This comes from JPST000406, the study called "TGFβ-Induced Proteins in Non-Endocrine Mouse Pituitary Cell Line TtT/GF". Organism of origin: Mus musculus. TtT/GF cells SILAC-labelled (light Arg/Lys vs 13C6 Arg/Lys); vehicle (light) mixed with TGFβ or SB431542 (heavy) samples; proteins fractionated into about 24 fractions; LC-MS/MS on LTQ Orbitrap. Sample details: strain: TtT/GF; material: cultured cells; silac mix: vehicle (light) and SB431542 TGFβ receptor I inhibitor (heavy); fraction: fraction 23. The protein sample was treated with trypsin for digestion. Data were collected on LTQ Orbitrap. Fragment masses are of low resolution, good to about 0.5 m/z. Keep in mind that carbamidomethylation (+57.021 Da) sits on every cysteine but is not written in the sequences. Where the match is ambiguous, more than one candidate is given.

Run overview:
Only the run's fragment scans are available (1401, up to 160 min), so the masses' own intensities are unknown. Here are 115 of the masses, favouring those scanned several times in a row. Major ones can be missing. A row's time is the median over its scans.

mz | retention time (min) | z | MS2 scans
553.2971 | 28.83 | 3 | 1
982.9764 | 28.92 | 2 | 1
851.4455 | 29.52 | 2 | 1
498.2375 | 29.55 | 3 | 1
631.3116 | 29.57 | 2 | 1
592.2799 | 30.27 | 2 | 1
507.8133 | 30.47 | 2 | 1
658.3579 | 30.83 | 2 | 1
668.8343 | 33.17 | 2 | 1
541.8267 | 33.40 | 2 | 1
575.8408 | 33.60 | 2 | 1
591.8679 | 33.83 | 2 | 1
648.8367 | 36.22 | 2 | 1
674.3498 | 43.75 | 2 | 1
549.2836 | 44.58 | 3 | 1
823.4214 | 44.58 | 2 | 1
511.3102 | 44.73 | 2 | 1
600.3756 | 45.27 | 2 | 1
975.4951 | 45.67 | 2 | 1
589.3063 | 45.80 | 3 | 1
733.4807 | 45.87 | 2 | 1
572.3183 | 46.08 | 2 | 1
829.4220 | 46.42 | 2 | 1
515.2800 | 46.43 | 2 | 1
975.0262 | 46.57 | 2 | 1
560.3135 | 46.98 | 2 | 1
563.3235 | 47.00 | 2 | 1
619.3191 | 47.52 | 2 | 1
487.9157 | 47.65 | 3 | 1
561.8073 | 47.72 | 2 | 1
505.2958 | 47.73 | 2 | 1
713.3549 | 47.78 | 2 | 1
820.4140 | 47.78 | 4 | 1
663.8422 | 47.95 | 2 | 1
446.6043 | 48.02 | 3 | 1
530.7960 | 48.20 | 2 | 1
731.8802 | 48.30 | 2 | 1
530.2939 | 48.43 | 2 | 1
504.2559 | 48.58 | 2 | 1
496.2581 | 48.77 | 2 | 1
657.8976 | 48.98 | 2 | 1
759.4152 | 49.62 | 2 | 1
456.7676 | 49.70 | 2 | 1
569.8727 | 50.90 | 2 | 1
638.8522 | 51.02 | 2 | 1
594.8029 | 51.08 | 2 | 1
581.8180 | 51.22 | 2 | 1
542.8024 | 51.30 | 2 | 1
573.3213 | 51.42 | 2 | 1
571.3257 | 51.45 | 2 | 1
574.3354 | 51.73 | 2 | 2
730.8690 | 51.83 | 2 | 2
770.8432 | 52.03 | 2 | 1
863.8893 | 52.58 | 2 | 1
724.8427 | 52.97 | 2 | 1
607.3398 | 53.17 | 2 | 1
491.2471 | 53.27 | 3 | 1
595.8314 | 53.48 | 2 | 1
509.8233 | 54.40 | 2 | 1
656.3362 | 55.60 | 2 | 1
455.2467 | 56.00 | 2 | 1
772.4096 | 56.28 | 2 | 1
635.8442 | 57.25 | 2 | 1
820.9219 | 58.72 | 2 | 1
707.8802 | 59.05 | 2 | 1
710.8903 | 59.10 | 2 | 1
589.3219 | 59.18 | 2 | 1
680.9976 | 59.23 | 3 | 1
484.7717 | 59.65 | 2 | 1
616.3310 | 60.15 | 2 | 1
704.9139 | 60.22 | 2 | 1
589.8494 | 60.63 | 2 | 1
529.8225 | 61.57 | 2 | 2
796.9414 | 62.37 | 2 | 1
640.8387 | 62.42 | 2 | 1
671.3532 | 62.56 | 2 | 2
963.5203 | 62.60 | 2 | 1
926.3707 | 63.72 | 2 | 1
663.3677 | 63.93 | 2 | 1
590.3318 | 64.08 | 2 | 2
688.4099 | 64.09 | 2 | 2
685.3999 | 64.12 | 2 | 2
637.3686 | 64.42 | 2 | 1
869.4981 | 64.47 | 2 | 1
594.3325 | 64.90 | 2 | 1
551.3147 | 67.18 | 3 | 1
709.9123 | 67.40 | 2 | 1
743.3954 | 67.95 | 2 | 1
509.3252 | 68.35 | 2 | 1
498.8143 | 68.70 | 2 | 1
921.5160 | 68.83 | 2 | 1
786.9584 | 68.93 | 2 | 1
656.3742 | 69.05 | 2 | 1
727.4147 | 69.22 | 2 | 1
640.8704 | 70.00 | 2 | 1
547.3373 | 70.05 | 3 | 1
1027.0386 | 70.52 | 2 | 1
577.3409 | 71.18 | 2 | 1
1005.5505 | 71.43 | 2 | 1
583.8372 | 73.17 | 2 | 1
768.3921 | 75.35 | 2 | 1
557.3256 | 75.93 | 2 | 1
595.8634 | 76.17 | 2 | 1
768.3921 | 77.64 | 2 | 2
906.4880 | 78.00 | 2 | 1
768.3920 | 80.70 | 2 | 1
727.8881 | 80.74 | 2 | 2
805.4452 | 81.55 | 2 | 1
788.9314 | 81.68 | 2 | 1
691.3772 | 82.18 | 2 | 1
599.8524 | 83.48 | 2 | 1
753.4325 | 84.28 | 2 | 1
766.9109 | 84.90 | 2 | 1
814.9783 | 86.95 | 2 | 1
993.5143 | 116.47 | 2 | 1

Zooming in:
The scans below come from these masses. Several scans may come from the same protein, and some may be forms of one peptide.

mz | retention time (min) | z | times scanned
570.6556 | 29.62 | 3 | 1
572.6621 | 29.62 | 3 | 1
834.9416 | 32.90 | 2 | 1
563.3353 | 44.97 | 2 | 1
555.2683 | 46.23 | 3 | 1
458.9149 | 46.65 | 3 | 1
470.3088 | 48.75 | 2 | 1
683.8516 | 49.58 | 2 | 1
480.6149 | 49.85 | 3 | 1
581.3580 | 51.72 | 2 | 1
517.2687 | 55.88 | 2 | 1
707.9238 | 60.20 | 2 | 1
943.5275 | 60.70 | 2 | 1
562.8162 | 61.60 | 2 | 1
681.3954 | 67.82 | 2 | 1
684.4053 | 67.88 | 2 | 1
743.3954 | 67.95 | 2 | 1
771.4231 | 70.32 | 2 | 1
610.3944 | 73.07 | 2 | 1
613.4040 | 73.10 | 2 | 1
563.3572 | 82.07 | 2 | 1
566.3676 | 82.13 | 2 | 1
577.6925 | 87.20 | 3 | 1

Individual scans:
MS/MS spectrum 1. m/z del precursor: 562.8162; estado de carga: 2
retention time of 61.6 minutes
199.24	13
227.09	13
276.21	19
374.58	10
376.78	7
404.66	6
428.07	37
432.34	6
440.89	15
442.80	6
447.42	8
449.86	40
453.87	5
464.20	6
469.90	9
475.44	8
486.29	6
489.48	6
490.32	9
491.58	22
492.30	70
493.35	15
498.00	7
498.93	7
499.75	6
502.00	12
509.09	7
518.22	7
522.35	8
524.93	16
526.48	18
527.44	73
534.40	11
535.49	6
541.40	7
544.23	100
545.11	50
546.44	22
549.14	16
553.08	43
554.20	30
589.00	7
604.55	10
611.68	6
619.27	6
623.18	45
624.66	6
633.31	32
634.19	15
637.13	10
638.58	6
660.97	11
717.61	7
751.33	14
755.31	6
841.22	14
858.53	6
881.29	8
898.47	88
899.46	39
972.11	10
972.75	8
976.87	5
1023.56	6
Annotated peaks:
y4: 492.30
y5: 623.18
y6: 751.33
y7: 898.47
y7++: 449.86
b2: 227.09
b5: 633.31
b7: 858.53
y7-NH3: 881.29
a2: 199.24
y4 13C: 493.35
b5 13C: 634.19
y7 13C: 899.46
Matches: {"LIFQMPQNK(+6)": "99%"}

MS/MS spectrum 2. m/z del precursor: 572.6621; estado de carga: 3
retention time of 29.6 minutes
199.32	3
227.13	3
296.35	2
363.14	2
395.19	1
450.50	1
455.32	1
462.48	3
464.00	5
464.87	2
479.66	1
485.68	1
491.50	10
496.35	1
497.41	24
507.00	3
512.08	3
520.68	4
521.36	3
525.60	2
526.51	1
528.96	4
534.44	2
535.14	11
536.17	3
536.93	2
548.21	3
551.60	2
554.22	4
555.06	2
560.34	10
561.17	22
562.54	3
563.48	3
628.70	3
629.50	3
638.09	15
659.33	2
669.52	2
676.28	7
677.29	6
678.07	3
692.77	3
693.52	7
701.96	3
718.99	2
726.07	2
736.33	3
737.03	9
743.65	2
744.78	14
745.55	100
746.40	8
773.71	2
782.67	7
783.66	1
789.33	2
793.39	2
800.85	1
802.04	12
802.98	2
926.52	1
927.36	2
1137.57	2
Annotated peaks:
y3: 363.14
y5: 548.21
y7: 789.33
y8: 926.52
y10: 1137.57
y11++: 638.09
y12++: 701.96
y13++: 745.55
y13+++: 497.41
y14++: 802.04
y14+++: 535.14
b2: 227.13
b8: 927.36
b13++: 726.07
y10-H2O++: 560.34
b5-H2O: 561.17
y13-H2O+++ or y4: 491.50
Matches: {"ILSQHPNHLQGQPIK(+6)": "99%"}

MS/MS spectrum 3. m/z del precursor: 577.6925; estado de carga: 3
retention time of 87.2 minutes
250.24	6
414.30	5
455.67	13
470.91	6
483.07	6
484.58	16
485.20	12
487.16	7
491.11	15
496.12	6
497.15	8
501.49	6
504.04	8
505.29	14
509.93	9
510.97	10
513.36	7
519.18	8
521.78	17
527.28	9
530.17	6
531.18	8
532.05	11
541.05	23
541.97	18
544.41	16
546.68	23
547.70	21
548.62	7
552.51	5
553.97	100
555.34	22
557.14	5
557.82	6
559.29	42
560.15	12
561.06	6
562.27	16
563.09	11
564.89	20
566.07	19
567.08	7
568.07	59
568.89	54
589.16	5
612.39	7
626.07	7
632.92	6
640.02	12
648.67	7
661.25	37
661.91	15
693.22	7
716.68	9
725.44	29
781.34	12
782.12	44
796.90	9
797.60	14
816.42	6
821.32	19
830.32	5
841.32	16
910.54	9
Annotated peaks:
y2: 250.24
y5: 612.39
y7: 797.60
y8: 910.54
y8++: 455.67
y11++: 632.92
y12++: 661.25
y13++: 725.44
y14++: 782.12
y14+++: 521.78
y15+++: 553.97
b6-H2O: 562.27
Matches: {"APLQGILQLGQDLK(+6)PK(+6)": "99%"}

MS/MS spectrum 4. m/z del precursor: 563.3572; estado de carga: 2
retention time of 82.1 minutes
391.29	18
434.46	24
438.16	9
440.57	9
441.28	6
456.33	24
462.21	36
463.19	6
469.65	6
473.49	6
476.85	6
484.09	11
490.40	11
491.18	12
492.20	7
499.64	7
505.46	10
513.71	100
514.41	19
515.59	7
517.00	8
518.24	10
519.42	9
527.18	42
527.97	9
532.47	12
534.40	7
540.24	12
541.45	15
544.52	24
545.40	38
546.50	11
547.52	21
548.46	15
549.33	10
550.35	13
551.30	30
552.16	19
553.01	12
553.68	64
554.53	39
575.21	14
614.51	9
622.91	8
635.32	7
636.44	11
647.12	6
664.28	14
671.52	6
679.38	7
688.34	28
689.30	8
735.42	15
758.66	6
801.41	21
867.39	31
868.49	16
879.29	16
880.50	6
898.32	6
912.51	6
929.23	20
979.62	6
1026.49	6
Annotated peaks:
y3: 391.29
y4: 462.21
y5: 575.21
y6: 688.34
y7: 801.41
y9: 1026.49
y9++: 513.71
b4: 438.16
b5: 551.30
b6: 664.28
b7: 735.42
b9: 979.62
y8-NH3: 912.51
y4 13C: 463.19
y6 13C: 689.30
Matches: {"VPQLLIAPFK": "99%"}

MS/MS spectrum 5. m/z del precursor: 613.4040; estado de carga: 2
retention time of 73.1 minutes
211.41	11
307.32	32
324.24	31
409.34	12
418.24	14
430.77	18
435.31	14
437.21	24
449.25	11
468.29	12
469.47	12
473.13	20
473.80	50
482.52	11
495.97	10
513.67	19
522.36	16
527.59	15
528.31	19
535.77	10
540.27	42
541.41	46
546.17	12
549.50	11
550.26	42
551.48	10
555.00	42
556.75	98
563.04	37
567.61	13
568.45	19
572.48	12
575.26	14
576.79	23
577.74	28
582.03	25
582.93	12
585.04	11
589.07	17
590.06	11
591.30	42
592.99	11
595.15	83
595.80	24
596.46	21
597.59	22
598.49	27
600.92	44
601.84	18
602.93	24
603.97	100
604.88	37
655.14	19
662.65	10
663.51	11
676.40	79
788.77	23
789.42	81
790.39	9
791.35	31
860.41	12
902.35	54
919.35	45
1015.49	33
Annotated peaks:
y3: 307.32
y4: 435.31
y5: 563.04
y6: 676.40
y7: 789.42
y8: 902.35
y9: 1015.49
y10++: 556.75
b3: 324.24
b4: 437.21
b5: 550.26
b6: 663.51
b7: 791.35
b8: 919.35
y5-NH3: 546.17
parent-H2O++: 603.97
y7 13C: 790.39
Matches: {"IPILLIQQPGK(+6)": "99%"}

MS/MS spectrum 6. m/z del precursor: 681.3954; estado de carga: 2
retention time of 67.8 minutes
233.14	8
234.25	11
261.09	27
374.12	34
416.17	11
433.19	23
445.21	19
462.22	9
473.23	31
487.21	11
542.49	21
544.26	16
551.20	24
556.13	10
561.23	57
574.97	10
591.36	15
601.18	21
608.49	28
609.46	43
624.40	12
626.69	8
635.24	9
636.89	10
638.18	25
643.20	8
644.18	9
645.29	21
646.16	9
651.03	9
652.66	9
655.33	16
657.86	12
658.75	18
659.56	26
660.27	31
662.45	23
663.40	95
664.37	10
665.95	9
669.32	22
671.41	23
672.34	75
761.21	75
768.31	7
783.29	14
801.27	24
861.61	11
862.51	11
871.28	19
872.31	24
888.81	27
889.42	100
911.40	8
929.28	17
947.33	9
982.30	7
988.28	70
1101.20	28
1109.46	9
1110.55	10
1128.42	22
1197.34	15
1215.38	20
Annotated peaks:
y2: 234.25
y4: 433.19
y5: 561.23
y6: 660.27
y7: 761.21
y8: 889.42
y9: 988.28
y10++: 551.20
b2: 261.09
b3: 374.12
b4: 473.23
b5: 601.18
b7: 801.27
b8: 929.28
b10: 1128.42
b11: 1215.38
y4-NH3: 416.17
y6-NH3: 643.20
y8-NH3: 872.31
b7-H2O: 783.29
b8-H2O: 911.40
b10-H2O: 1110.55
a2: 233.14
a4 or y8++: 445.21
parent-H2O++: 672.34
Matches: {"LFLVQTVQQASK": "99%"}

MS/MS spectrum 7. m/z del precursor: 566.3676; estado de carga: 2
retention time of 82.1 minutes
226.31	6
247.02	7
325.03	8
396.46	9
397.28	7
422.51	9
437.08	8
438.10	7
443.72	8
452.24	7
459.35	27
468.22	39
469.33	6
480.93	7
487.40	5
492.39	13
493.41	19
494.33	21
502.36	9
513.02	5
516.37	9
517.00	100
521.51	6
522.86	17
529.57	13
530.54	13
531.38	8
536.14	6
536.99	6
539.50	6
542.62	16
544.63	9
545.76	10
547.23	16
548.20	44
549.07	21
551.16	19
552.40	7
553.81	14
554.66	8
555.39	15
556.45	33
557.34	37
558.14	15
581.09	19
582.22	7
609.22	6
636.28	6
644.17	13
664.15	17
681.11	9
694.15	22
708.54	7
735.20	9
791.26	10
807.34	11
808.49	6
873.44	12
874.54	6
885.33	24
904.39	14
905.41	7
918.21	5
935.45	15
Relative to scan 4, the neutral mass is about 6.02 Da heavier. Recurring here: that scan's b5, b6 and b7. Shifted by that mass, divided by the ion's charge: scan 4's y5 to 581.09, y6 to 694.15, y7 to 807.34, y9++ to 517.00.
Annotated peaks:
y5: 581.09
y6: 694.15
y7: 807.34
y8: 935.45
y9++: 517.00
b3: 325.03
b5: 551.16
b6: 664.15
b7: 735.20
a6: 636.28
y4 or y8++: 468.22
parent-H2O++: 557.34
y5 13C: 582.22
y7 13C: 808.49
Matches: {"VPQLLIAPFK(+6)": "99%"}

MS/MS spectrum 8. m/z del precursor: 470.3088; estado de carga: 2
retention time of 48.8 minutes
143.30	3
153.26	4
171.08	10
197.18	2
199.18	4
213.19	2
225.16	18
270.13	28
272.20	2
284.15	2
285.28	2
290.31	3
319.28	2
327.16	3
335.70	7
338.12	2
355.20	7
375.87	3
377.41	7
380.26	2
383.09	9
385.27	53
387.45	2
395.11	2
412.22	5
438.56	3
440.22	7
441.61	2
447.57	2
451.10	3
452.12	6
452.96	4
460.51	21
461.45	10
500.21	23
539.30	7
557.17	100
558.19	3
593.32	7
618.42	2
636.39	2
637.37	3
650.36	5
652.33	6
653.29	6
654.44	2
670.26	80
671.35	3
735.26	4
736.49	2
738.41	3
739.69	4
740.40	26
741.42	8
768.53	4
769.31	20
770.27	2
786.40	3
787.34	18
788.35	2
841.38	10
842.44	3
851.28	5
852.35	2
Annotated peaks:
y4: 500.21
y5: 557.17
y6: 670.26
y7++: 385.27
b2: 171.08
b3: 270.13
b4: 383.09
b5: 440.22
b7: 650.36
b8: 787.34
y6-H2O: 652.33
y6-NH3: 653.29
y7 or b8-H2O: 769.31
y5 13C: 558.19
y6-NH3 13C: 654.44
y6 13C: 671.35
b8 13C: 788.35
Matches: {"GLVLGPIHK(+6)": "99%"}

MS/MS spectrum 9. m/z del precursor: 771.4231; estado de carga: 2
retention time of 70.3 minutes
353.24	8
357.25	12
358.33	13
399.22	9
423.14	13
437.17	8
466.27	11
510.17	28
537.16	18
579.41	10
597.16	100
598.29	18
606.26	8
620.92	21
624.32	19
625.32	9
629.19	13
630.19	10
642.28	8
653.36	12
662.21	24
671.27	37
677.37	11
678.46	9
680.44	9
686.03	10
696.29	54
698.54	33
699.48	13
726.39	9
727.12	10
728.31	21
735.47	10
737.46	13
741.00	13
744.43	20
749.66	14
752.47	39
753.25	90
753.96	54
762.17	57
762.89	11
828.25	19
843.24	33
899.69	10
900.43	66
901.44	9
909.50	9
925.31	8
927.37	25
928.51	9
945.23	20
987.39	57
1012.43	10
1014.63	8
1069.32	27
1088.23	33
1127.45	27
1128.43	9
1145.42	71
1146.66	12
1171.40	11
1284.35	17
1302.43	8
Annotated peaks:
y3: 423.14
y4: 510.17
y5: 597.16
y6: 696.29
y7: 843.24
y8: 900.43
y9: 987.39
y10: 1088.23
y11: 1145.42
b7: 642.28
y11-H2O: 1127.45
b6-H2O: 537.16
b7-H2O: 624.32
b9-H2O: 828.25
b10-H2O: 927.37
parent-H2O++: 762.17
y5 13C: 598.29
b7-H2O 13C: 625.32
y8 13C: 901.44
b10-H2O 13C: 928.51
Matches: {"LGLLGTSGFVSSNQR(+6)": "99%"}

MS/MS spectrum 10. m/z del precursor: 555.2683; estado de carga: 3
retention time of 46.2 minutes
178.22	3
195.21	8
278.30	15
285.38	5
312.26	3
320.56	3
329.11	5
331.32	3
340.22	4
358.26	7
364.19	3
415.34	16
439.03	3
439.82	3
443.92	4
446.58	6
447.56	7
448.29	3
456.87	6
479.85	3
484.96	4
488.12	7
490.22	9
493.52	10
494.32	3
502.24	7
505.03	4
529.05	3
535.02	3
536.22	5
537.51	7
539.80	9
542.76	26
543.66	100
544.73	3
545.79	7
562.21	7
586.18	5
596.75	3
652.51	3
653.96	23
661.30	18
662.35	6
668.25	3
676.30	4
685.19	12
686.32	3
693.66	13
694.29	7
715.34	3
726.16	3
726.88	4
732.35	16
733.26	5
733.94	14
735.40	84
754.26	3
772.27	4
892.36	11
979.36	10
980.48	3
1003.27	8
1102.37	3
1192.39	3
Annotated peaks:
y2: 278.30
y3: 415.34
y4: 562.21
y5: 661.30
y6: 732.35
y7: 892.36
y7++: 446.58
y8: 979.36
y8++: 490.22
y9++: 539.80
y10++: 596.75
y11++: 653.96
y12++: 735.40
b5: 586.18
b6: 685.19
b7: 772.27
b9: 1003.27
b9++: 502.24
b10: 1102.37
b12++: 693.66
y6-NH3: 715.34
b6-NH3: 668.25
b7-H2O: 754.26
b10-H2O++: 542.76
b10-NH3++: 543.66
b9-H2O++ or b9-NH3++: 493.52
y5 13C: 662.35
b6 13C: 686.32
y8 13C: 980.48
Matches: {"GHYNNVSCAVFHPR(+6)": "99%"}

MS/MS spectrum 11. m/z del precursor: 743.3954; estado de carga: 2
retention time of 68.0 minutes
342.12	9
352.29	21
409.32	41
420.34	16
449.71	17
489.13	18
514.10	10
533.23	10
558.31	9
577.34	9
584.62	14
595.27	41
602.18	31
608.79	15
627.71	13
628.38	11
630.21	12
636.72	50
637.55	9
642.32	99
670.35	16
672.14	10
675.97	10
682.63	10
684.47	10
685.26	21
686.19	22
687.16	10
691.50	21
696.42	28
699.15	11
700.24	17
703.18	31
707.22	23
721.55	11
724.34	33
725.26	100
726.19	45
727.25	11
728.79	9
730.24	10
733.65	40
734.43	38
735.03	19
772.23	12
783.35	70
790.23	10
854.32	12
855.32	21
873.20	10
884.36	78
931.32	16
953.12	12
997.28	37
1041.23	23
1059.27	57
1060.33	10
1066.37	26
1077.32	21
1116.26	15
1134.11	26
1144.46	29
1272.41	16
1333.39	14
Annotated peaks:
y3: 352.29
y4: 409.32
y5: 595.27
y6: 696.42
y7: 783.35
y8: 884.36
y9: 997.28
y10: 1144.46
y11: 1272.41
y11++: 636.72
b4: 342.12
b5: 489.13
b6: 602.18
b7: 703.18
b8: 790.23
b10: 1077.32
b13: 1333.39
b7-H2O: 685.26
b7-NH3: 686.19
b8-H2O: 772.23
b7-NH3 13C: 687.16
Matches: {"AAAQFLTSTWGAQK(+6)": "99%"}

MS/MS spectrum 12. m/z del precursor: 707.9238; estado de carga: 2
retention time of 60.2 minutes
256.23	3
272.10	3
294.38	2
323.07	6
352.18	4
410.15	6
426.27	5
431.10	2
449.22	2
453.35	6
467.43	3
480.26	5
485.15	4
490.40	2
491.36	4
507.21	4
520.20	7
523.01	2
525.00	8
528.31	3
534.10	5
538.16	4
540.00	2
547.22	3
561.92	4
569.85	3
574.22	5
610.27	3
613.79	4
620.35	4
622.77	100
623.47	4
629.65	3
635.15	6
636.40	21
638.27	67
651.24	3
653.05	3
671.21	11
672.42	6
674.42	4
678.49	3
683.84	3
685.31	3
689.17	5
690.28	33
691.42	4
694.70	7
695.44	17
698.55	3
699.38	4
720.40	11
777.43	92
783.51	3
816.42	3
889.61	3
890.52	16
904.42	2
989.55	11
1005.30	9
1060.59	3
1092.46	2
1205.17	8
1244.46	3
Annotated peaks:
y3: 323.07
y4: 410.15
y6: 623.47
y7: 720.40
y8: 777.43
y9: 890.52
y10: 989.55
y11: 1060.59
y13++: 622.77
b5: 426.27
b7: 638.27
b8: 695.44
b11: 1005.30
b12: 1092.46
y5-H2O: 491.36
b6-H2O: 507.21
b7-H2O: 620.35
Matches: {"VAPSAVLGPNVSIGK(+6)": "99%"}

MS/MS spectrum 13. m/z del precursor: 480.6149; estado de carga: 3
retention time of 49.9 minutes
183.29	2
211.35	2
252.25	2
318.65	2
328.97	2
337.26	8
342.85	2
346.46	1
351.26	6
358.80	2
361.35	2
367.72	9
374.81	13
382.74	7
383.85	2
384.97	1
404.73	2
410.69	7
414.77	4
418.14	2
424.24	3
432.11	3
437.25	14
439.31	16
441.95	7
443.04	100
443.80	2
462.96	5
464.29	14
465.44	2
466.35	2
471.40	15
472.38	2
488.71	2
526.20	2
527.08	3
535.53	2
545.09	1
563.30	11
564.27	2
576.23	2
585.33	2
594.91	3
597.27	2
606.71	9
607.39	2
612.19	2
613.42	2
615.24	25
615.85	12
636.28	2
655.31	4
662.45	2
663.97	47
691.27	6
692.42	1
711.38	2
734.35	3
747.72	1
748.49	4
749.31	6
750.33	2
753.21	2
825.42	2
Annotated peaks:
y3: 351.26
y4: 464.29
y5: 563.30
y7++: 414.77
y8++: 471.40
y10++: 615.24
y11++: 663.97
y11+++: 443.04
b6: 749.31
b7++: 439.31
b10++: 594.91
y4 13C: 465.44
y5 13C: 564.27
b6 13C: 750.33
Matches: {"LPCQLHQVIVAR(+6)": "99%"}

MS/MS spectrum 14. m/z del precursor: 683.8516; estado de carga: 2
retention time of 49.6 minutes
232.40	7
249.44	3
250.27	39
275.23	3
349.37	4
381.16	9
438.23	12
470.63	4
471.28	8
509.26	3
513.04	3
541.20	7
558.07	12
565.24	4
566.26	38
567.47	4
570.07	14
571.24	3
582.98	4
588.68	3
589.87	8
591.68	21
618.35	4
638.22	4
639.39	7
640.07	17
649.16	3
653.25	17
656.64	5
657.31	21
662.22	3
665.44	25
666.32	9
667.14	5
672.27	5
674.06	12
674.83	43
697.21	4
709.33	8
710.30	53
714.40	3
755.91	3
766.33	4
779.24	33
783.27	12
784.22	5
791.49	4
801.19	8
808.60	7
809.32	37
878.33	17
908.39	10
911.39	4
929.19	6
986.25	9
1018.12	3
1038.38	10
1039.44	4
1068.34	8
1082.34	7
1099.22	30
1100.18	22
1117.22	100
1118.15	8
Annotated peaks:
y2: 250.27
y4: 509.26
y5: 566.26
y6: 665.44
y7: 779.24
y8: 878.33
y9: 1038.38
b8: 801.19
b11: 1117.22
b5-H2O: 471.28
b8-H2O: 783.27
b6-H2O or y10++: 570.07
parent-H2O++: 674.83
y6 13C: 666.32
y9 13C: 1039.44
b11 13C: 1118.15
Matches: {"LGGTCVNVGCVPK(+6)": "99%"}

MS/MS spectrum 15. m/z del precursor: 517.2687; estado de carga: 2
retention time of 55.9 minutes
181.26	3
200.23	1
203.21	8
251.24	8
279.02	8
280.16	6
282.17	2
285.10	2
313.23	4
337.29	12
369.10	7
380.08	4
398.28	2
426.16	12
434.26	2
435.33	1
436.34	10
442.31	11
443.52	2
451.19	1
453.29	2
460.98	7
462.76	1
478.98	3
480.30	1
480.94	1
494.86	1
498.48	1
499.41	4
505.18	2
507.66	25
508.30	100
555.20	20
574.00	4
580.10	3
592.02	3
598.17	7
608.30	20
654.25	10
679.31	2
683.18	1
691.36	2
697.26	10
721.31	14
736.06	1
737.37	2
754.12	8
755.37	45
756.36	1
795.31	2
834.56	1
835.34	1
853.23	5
Annotated peaks:
y3: 442.31
y4: 555.20
y5: 654.25
y6: 755.37
b2: 279.02
b3: 380.08
b7: 853.23
y6-H2O++: 369.10
parent-H2O++: 508.30
y6 13C: 756.36
Matches: {"FMTVLCTR(+6)": "99%"}

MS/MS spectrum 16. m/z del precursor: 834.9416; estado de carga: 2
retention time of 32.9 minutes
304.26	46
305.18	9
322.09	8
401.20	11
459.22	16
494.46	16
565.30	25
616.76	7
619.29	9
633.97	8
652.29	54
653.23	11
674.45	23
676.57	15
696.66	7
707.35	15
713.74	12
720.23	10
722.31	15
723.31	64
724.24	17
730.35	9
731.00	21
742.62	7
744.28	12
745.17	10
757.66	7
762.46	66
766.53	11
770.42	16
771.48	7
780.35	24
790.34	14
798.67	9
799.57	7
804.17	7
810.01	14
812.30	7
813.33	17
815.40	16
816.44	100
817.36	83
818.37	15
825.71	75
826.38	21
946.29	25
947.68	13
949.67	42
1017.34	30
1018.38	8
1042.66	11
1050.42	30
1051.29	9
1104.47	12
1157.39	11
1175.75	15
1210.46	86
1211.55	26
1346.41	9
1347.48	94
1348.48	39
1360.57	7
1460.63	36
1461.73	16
Annotated peaks:
y5: 565.30
y6: 652.29
y7: 723.31
y9: 949.67
y10: 1050.42
y11: 1210.46
y12: 1347.48
y12++: 674.45
y13: 1460.63
y13++: 731.00
y14++: 766.53
b3: 322.09
b4: 459.22
b5: 619.29
b6: 720.23
b8: 946.29
b9: 1017.34
b10: 1104.47
b12++: 616.76
b13: 1360.57
b7-H2O: 815.40
b11-H2O: 1157.39
parent-H2O++: 825.71
y6 13C: 653.23
y7 13C: 724.24
b9 13C: 1018.38
y10 13C: 1051.29
y11 13C: 1211.55
y12 13C: 1348.48
y13 13C: 1461.73
Matches: {"HALHCTILASAGQQR(+6)": "99%"}

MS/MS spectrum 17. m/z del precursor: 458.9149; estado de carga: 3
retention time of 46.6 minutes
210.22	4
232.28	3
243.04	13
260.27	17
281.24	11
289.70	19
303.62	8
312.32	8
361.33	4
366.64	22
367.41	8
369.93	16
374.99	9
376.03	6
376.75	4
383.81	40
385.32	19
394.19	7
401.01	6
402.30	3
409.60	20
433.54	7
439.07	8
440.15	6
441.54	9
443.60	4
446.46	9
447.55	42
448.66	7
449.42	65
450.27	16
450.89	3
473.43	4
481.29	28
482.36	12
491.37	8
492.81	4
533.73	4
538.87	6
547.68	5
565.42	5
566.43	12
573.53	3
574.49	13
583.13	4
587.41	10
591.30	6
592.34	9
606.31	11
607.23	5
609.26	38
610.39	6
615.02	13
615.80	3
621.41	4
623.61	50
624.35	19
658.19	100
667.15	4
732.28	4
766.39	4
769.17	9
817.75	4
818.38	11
Annotated peaks:
y3: 281.24
y4: 394.19
y5: 481.29
y6: 609.26
y7++: 385.32
y8++: 441.54
y11++: 623.61
b6: 606.31
b6++: 303.62
b7: 766.39
b7++: 383.81
b8++: 447.55
b9++: 491.37
y6-NH3: 592.34
y11-H2O++: 615.02
y10++ or b11-H2O++: 574.49
y5 13C: 482.36
b6 13C: 607.23
y6 13C: 610.39
Matches: {"GAVHQLCQSLAGK(+6)": "99%"}

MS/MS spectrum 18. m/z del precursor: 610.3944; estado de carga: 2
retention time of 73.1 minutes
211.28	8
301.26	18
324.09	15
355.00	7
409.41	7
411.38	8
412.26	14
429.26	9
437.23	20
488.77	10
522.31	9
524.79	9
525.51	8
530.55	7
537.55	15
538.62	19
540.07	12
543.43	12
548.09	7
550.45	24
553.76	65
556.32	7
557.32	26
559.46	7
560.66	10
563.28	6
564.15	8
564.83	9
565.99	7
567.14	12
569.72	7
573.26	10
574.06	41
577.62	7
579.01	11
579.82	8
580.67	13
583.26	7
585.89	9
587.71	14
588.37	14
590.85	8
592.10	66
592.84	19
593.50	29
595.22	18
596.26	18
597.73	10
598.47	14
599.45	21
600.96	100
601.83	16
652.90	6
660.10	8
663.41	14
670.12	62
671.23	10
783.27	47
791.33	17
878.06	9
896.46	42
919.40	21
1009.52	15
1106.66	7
Compared with scan 5, the neutral mass is about 6.02 Da lighter. The peaks in common include that scan's b3, b4, b5, b6, b7 and b8. Moved by the same mass: scan 5's y3 to 301.26, y4 to 429.26, y5 to 557.32, y6 to 670.12, y7 to 783.27.
Annotated peaks:
y3: 301.26
y4: 429.26
y5: 557.32
y6: 670.12
y7: 783.27
y8: 896.46
y9: 1009.52
y10: 1106.66
y10++: 553.76
b2: 211.28
b3: 324.09
b4: 437.23
b5: 550.45
b6: 663.41
b7: 791.33
b8: 919.40
a4: 409.41
parent-H2O++: 600.96
y6 13C: 671.23
Matches: {"IPILLIQQPGK": "99%"}

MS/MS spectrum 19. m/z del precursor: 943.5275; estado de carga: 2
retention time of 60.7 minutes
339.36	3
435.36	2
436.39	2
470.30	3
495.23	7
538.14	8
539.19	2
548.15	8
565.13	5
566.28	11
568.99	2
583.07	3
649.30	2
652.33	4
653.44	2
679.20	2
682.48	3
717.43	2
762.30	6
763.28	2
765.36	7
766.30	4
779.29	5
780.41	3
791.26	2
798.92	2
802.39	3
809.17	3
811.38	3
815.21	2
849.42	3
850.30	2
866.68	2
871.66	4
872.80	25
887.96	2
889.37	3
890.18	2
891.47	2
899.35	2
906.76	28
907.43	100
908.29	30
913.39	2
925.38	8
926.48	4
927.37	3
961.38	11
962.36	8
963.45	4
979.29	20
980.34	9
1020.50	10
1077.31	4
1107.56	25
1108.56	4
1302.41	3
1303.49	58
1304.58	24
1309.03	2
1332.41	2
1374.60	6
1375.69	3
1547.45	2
Annotated peaks:
y6: 682.48
y8: 907.43
y9: 1020.50
y10: 1107.56
y12: 1303.49
y13: 1374.60
b7: 583.07
b9: 779.29
b11: 979.29
b14: 1332.41
y8-H2O: 889.37
b6-NH3: 495.23
b7-H2O: 565.13
b7-NH3: 566.28
b9-NH3: 762.30
b11-H2O: 961.38
b9-NH3 13C: 763.28
b9 13C: 780.41
y8-H2O 13C: 890.18
y8 13C: 908.29
b11 13C: 980.34
y10 13C: 1108.56
y12 13C: 1304.58
y13 13C: 1375.69
Matches: {"LGLGGNAPVSIPQQSQSVK(+6)": "99%"}

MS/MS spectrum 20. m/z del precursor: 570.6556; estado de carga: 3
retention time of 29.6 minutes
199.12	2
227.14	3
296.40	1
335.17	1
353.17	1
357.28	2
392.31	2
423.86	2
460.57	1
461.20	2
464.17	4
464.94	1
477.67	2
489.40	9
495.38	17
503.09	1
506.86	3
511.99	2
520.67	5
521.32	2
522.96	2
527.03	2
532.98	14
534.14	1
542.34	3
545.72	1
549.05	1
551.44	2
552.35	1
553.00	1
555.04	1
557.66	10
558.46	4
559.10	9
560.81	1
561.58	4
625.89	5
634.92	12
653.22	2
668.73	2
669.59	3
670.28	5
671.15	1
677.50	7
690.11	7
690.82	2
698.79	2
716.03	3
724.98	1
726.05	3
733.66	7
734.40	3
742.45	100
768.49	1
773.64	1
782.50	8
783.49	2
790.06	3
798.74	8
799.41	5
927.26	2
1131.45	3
Relative to scan 2, the neutral mass is about 6.02 Da lighter. The peaks in common include scan 2's b2 and b13++. Moved by the same mass, divided by the ion's charge: scan 2's y5 to 542.34, y10 to 1131.45, y11++ to 634.92, y13++ to 742.45, y13+++ to 495.38.
Annotated peaks:
y5: 542.34
y6: 670.28
y10: 1131.45
y11++: 634.92
y13++: 742.45
y13+++: 495.38
y14+++: 532.98
b2: 227.14
b8++: 464.17
b9++: 520.67
b12++: 677.50
b13++: 726.05
b14++: 782.50
y13-H2O+++: 489.40
a2: 199.12
y10-NH3++ or y10-H2O++: 557.66
y6 13C: 671.15
Matches: {"ILSQHPNHLQGQPIK": "99%"}

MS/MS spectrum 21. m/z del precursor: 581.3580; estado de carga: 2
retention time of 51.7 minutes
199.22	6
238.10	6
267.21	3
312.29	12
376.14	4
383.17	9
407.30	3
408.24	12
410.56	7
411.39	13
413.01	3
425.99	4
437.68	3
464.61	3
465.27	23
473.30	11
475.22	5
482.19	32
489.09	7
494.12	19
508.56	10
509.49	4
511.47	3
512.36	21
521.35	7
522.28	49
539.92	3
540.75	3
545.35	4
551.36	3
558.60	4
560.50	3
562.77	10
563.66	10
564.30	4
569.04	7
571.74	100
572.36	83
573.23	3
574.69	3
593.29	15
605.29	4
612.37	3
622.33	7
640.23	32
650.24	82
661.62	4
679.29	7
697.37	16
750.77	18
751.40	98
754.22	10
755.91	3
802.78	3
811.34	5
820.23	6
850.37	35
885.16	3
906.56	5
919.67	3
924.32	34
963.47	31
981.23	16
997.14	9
Annotated peaks:
y2: 238.10
y4: 408.24
y5: 465.27
y6: 522.28
y7: 593.29
y8: 650.24
y9: 751.40
y10: 850.37
y11: 963.47
y11++: 482.19
b2: 199.22
b3: 312.29
b4: 411.39
b5: 512.36
b7: 640.23
b8: 697.37
b9: 754.22
b10: 811.34
b11: 924.32
y11-H2O++: 473.30
b5-H2O: 494.12
b6-H2O: 551.36
b7-H2O: 622.33
b8-H2O: 679.29
b11-H2O: 906.56
a4: 383.17
a7: 612.37
parent-H2O++: 572.36
Matches: {"VVLVTGAGGGLGR(+6)": "99%"}

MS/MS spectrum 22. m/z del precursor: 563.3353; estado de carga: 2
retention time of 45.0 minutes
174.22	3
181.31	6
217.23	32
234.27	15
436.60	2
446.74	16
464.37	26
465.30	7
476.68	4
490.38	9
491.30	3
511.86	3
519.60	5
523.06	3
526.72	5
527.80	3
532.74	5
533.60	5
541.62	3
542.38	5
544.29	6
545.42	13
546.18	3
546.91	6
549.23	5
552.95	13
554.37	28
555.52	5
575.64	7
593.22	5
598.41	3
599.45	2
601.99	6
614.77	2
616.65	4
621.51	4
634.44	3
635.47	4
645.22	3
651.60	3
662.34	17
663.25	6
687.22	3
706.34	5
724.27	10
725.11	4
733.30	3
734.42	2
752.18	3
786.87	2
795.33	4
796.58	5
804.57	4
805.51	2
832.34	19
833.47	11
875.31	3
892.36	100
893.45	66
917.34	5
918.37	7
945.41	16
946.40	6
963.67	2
Annotated peaks:
y4: 464.37
y5: 593.22
y6: 724.27
y7: 795.33
y8: 892.36
y8++: 446.74
b2: 234.27
b6: 662.34
b7: 733.30
b8: 832.34
b9: 945.41
y6-H2O: 706.34
b2-NH3: 217.23
b6-NH3: 645.22
parent-H2O++: 554.37
y4 13C: 465.30
b6 13C: 663.25
y6 13C: 725.11
b8 13C: 833.47
y8 13C: 893.45
b9 13C: 946.40
Matches: {"AR(+6)PAMEAVIR(+6)": "99%"}

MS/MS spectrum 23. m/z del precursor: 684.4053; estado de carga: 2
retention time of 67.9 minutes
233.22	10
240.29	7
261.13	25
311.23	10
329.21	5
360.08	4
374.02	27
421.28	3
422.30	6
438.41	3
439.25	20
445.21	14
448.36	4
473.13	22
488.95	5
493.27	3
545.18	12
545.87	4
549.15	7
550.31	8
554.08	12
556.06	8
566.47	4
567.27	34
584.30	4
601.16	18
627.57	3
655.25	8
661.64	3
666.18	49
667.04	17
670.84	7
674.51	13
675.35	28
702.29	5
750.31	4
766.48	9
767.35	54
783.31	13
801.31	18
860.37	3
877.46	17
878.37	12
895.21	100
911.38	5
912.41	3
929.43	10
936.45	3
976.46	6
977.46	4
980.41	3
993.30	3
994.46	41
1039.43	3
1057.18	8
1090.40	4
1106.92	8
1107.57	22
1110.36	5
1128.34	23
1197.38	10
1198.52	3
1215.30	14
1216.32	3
Relative to scan 6, this peptide measures about 6.02 Da heavier. Shared peaks include scan 6's b2, b3, b4, b5, b7, b8, b10 and b11. Shifted by that mass: scan 6's y5 to 567.27, y6 to 666.18, y7 to 767.35, y8 to 895.21, y9 to 994.46.
Annotated peaks:
y3: 311.23
y5: 567.27
y6: 666.18
y7: 767.35
y8: 895.21
y9: 994.46
y10: 1107.57
y10++: 554.08
b2: 261.13
b3: 374.02
b4: 473.13
b5: 601.16
b6: 702.29
b7: 801.31
b8: 929.43
b10: 1128.34
b11: 1215.30
y5-H2O: 549.15
y7-NH3: 750.31
y8-H2O: 877.46
y9-H2O: 976.46
y10-NH3: 1090.40
y10-H2O++: 545.18
b5-NH3: 584.30
b7-H2O: 783.31
b8-H2O: 911.38
b9-H2O: 1039.43
b10-H2O: 1110.36
b11-H2O: 1197.38
a2: 233.22
a4: 445.21
y4 or y8-H2O++: 439.25
parent-H2O++: 675.35
y6 13C: 667.04
y8-H2O 13C: 878.37
b11 13C: 1216.32
Matches: {"LFLVQTVQQASK(+6)": "99%"}

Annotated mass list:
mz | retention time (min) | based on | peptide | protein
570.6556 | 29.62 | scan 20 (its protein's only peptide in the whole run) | ILSQHPNHLQGQPIK | Mybbp1a (rests on one peptide)
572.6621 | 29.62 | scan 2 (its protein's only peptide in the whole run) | ILSQHPNHLQGQPIK(+6) | Mybbp1a (rests on one peptide)
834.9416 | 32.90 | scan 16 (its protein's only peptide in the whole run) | HALHCTILASAGQQR(+6) | Cops4 (rests on one peptide)
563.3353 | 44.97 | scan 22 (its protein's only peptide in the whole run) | AR(+6)PAMEAVIR(+6) | Niban2 (rests on one peptide)
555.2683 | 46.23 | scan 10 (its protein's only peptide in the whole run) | GHYNNVSCAVFHPR(+6) | Copa (rests on one peptide)
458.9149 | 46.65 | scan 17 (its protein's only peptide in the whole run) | GAVHQLCQSLAGK(+6) | Qdpr (rests on one peptide)
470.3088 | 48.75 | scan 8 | GLVLGPIHK(+6) | Slc3a2
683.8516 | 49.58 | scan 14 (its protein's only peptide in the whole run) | LGGTCVNVGCVPK(+6) | Gsr (rests on one peptide)
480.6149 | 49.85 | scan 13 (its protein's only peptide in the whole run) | LPCQLHQVIVAR(+6) | Capn2 (rests on one peptide)
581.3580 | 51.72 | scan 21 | VVLVTGAGGGLGR(+6) | Hsd17b4
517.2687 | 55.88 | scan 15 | FMTVLCTR(+6) | Anxa6
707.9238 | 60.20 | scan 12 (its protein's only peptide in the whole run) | VAPSAVLGPNVSIGK(+6) | Gmppa (rests on one peptide)
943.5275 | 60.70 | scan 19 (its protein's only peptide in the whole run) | LGLGGNAPVSIPQQSQSVK(+6) | Adnp (rests on one peptide)
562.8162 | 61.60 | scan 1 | LIFQMPQNK(+6) | Iqgap1 (or a close relative)
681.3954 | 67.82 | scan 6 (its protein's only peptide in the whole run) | LFLVQTVQQASK | Lxn (rests on one peptide)
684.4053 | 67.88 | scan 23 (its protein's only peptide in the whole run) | LFLVQTVQQASK(+6) | Lxn (rests on one peptide)
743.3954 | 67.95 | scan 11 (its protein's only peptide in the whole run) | AAAQFLTSTWGAQK(+6) | Nol7 (rests on one peptide)
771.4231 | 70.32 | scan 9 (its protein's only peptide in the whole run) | LGLLGTSGFVSSNQR(+6) | Samd4a (rests on one peptide)
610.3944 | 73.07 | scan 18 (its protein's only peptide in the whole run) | IPILLIQQPGK | Pop1 (rests on one peptide)
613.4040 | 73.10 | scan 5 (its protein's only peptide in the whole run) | IPILLIQQPGK(+6) | Pop1 (rests on one peptide)
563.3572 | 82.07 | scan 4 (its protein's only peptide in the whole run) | VPQLLIAPFK | P4ha2 (rests on one peptide)
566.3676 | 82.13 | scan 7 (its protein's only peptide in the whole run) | VPQLLIAPFK(+6) | P4ha2 (rests on one peptide)
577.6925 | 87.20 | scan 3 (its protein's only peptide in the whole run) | APLQGILQLGQDLK(+6)PK(+6) | Hip1r (rests on one peptide)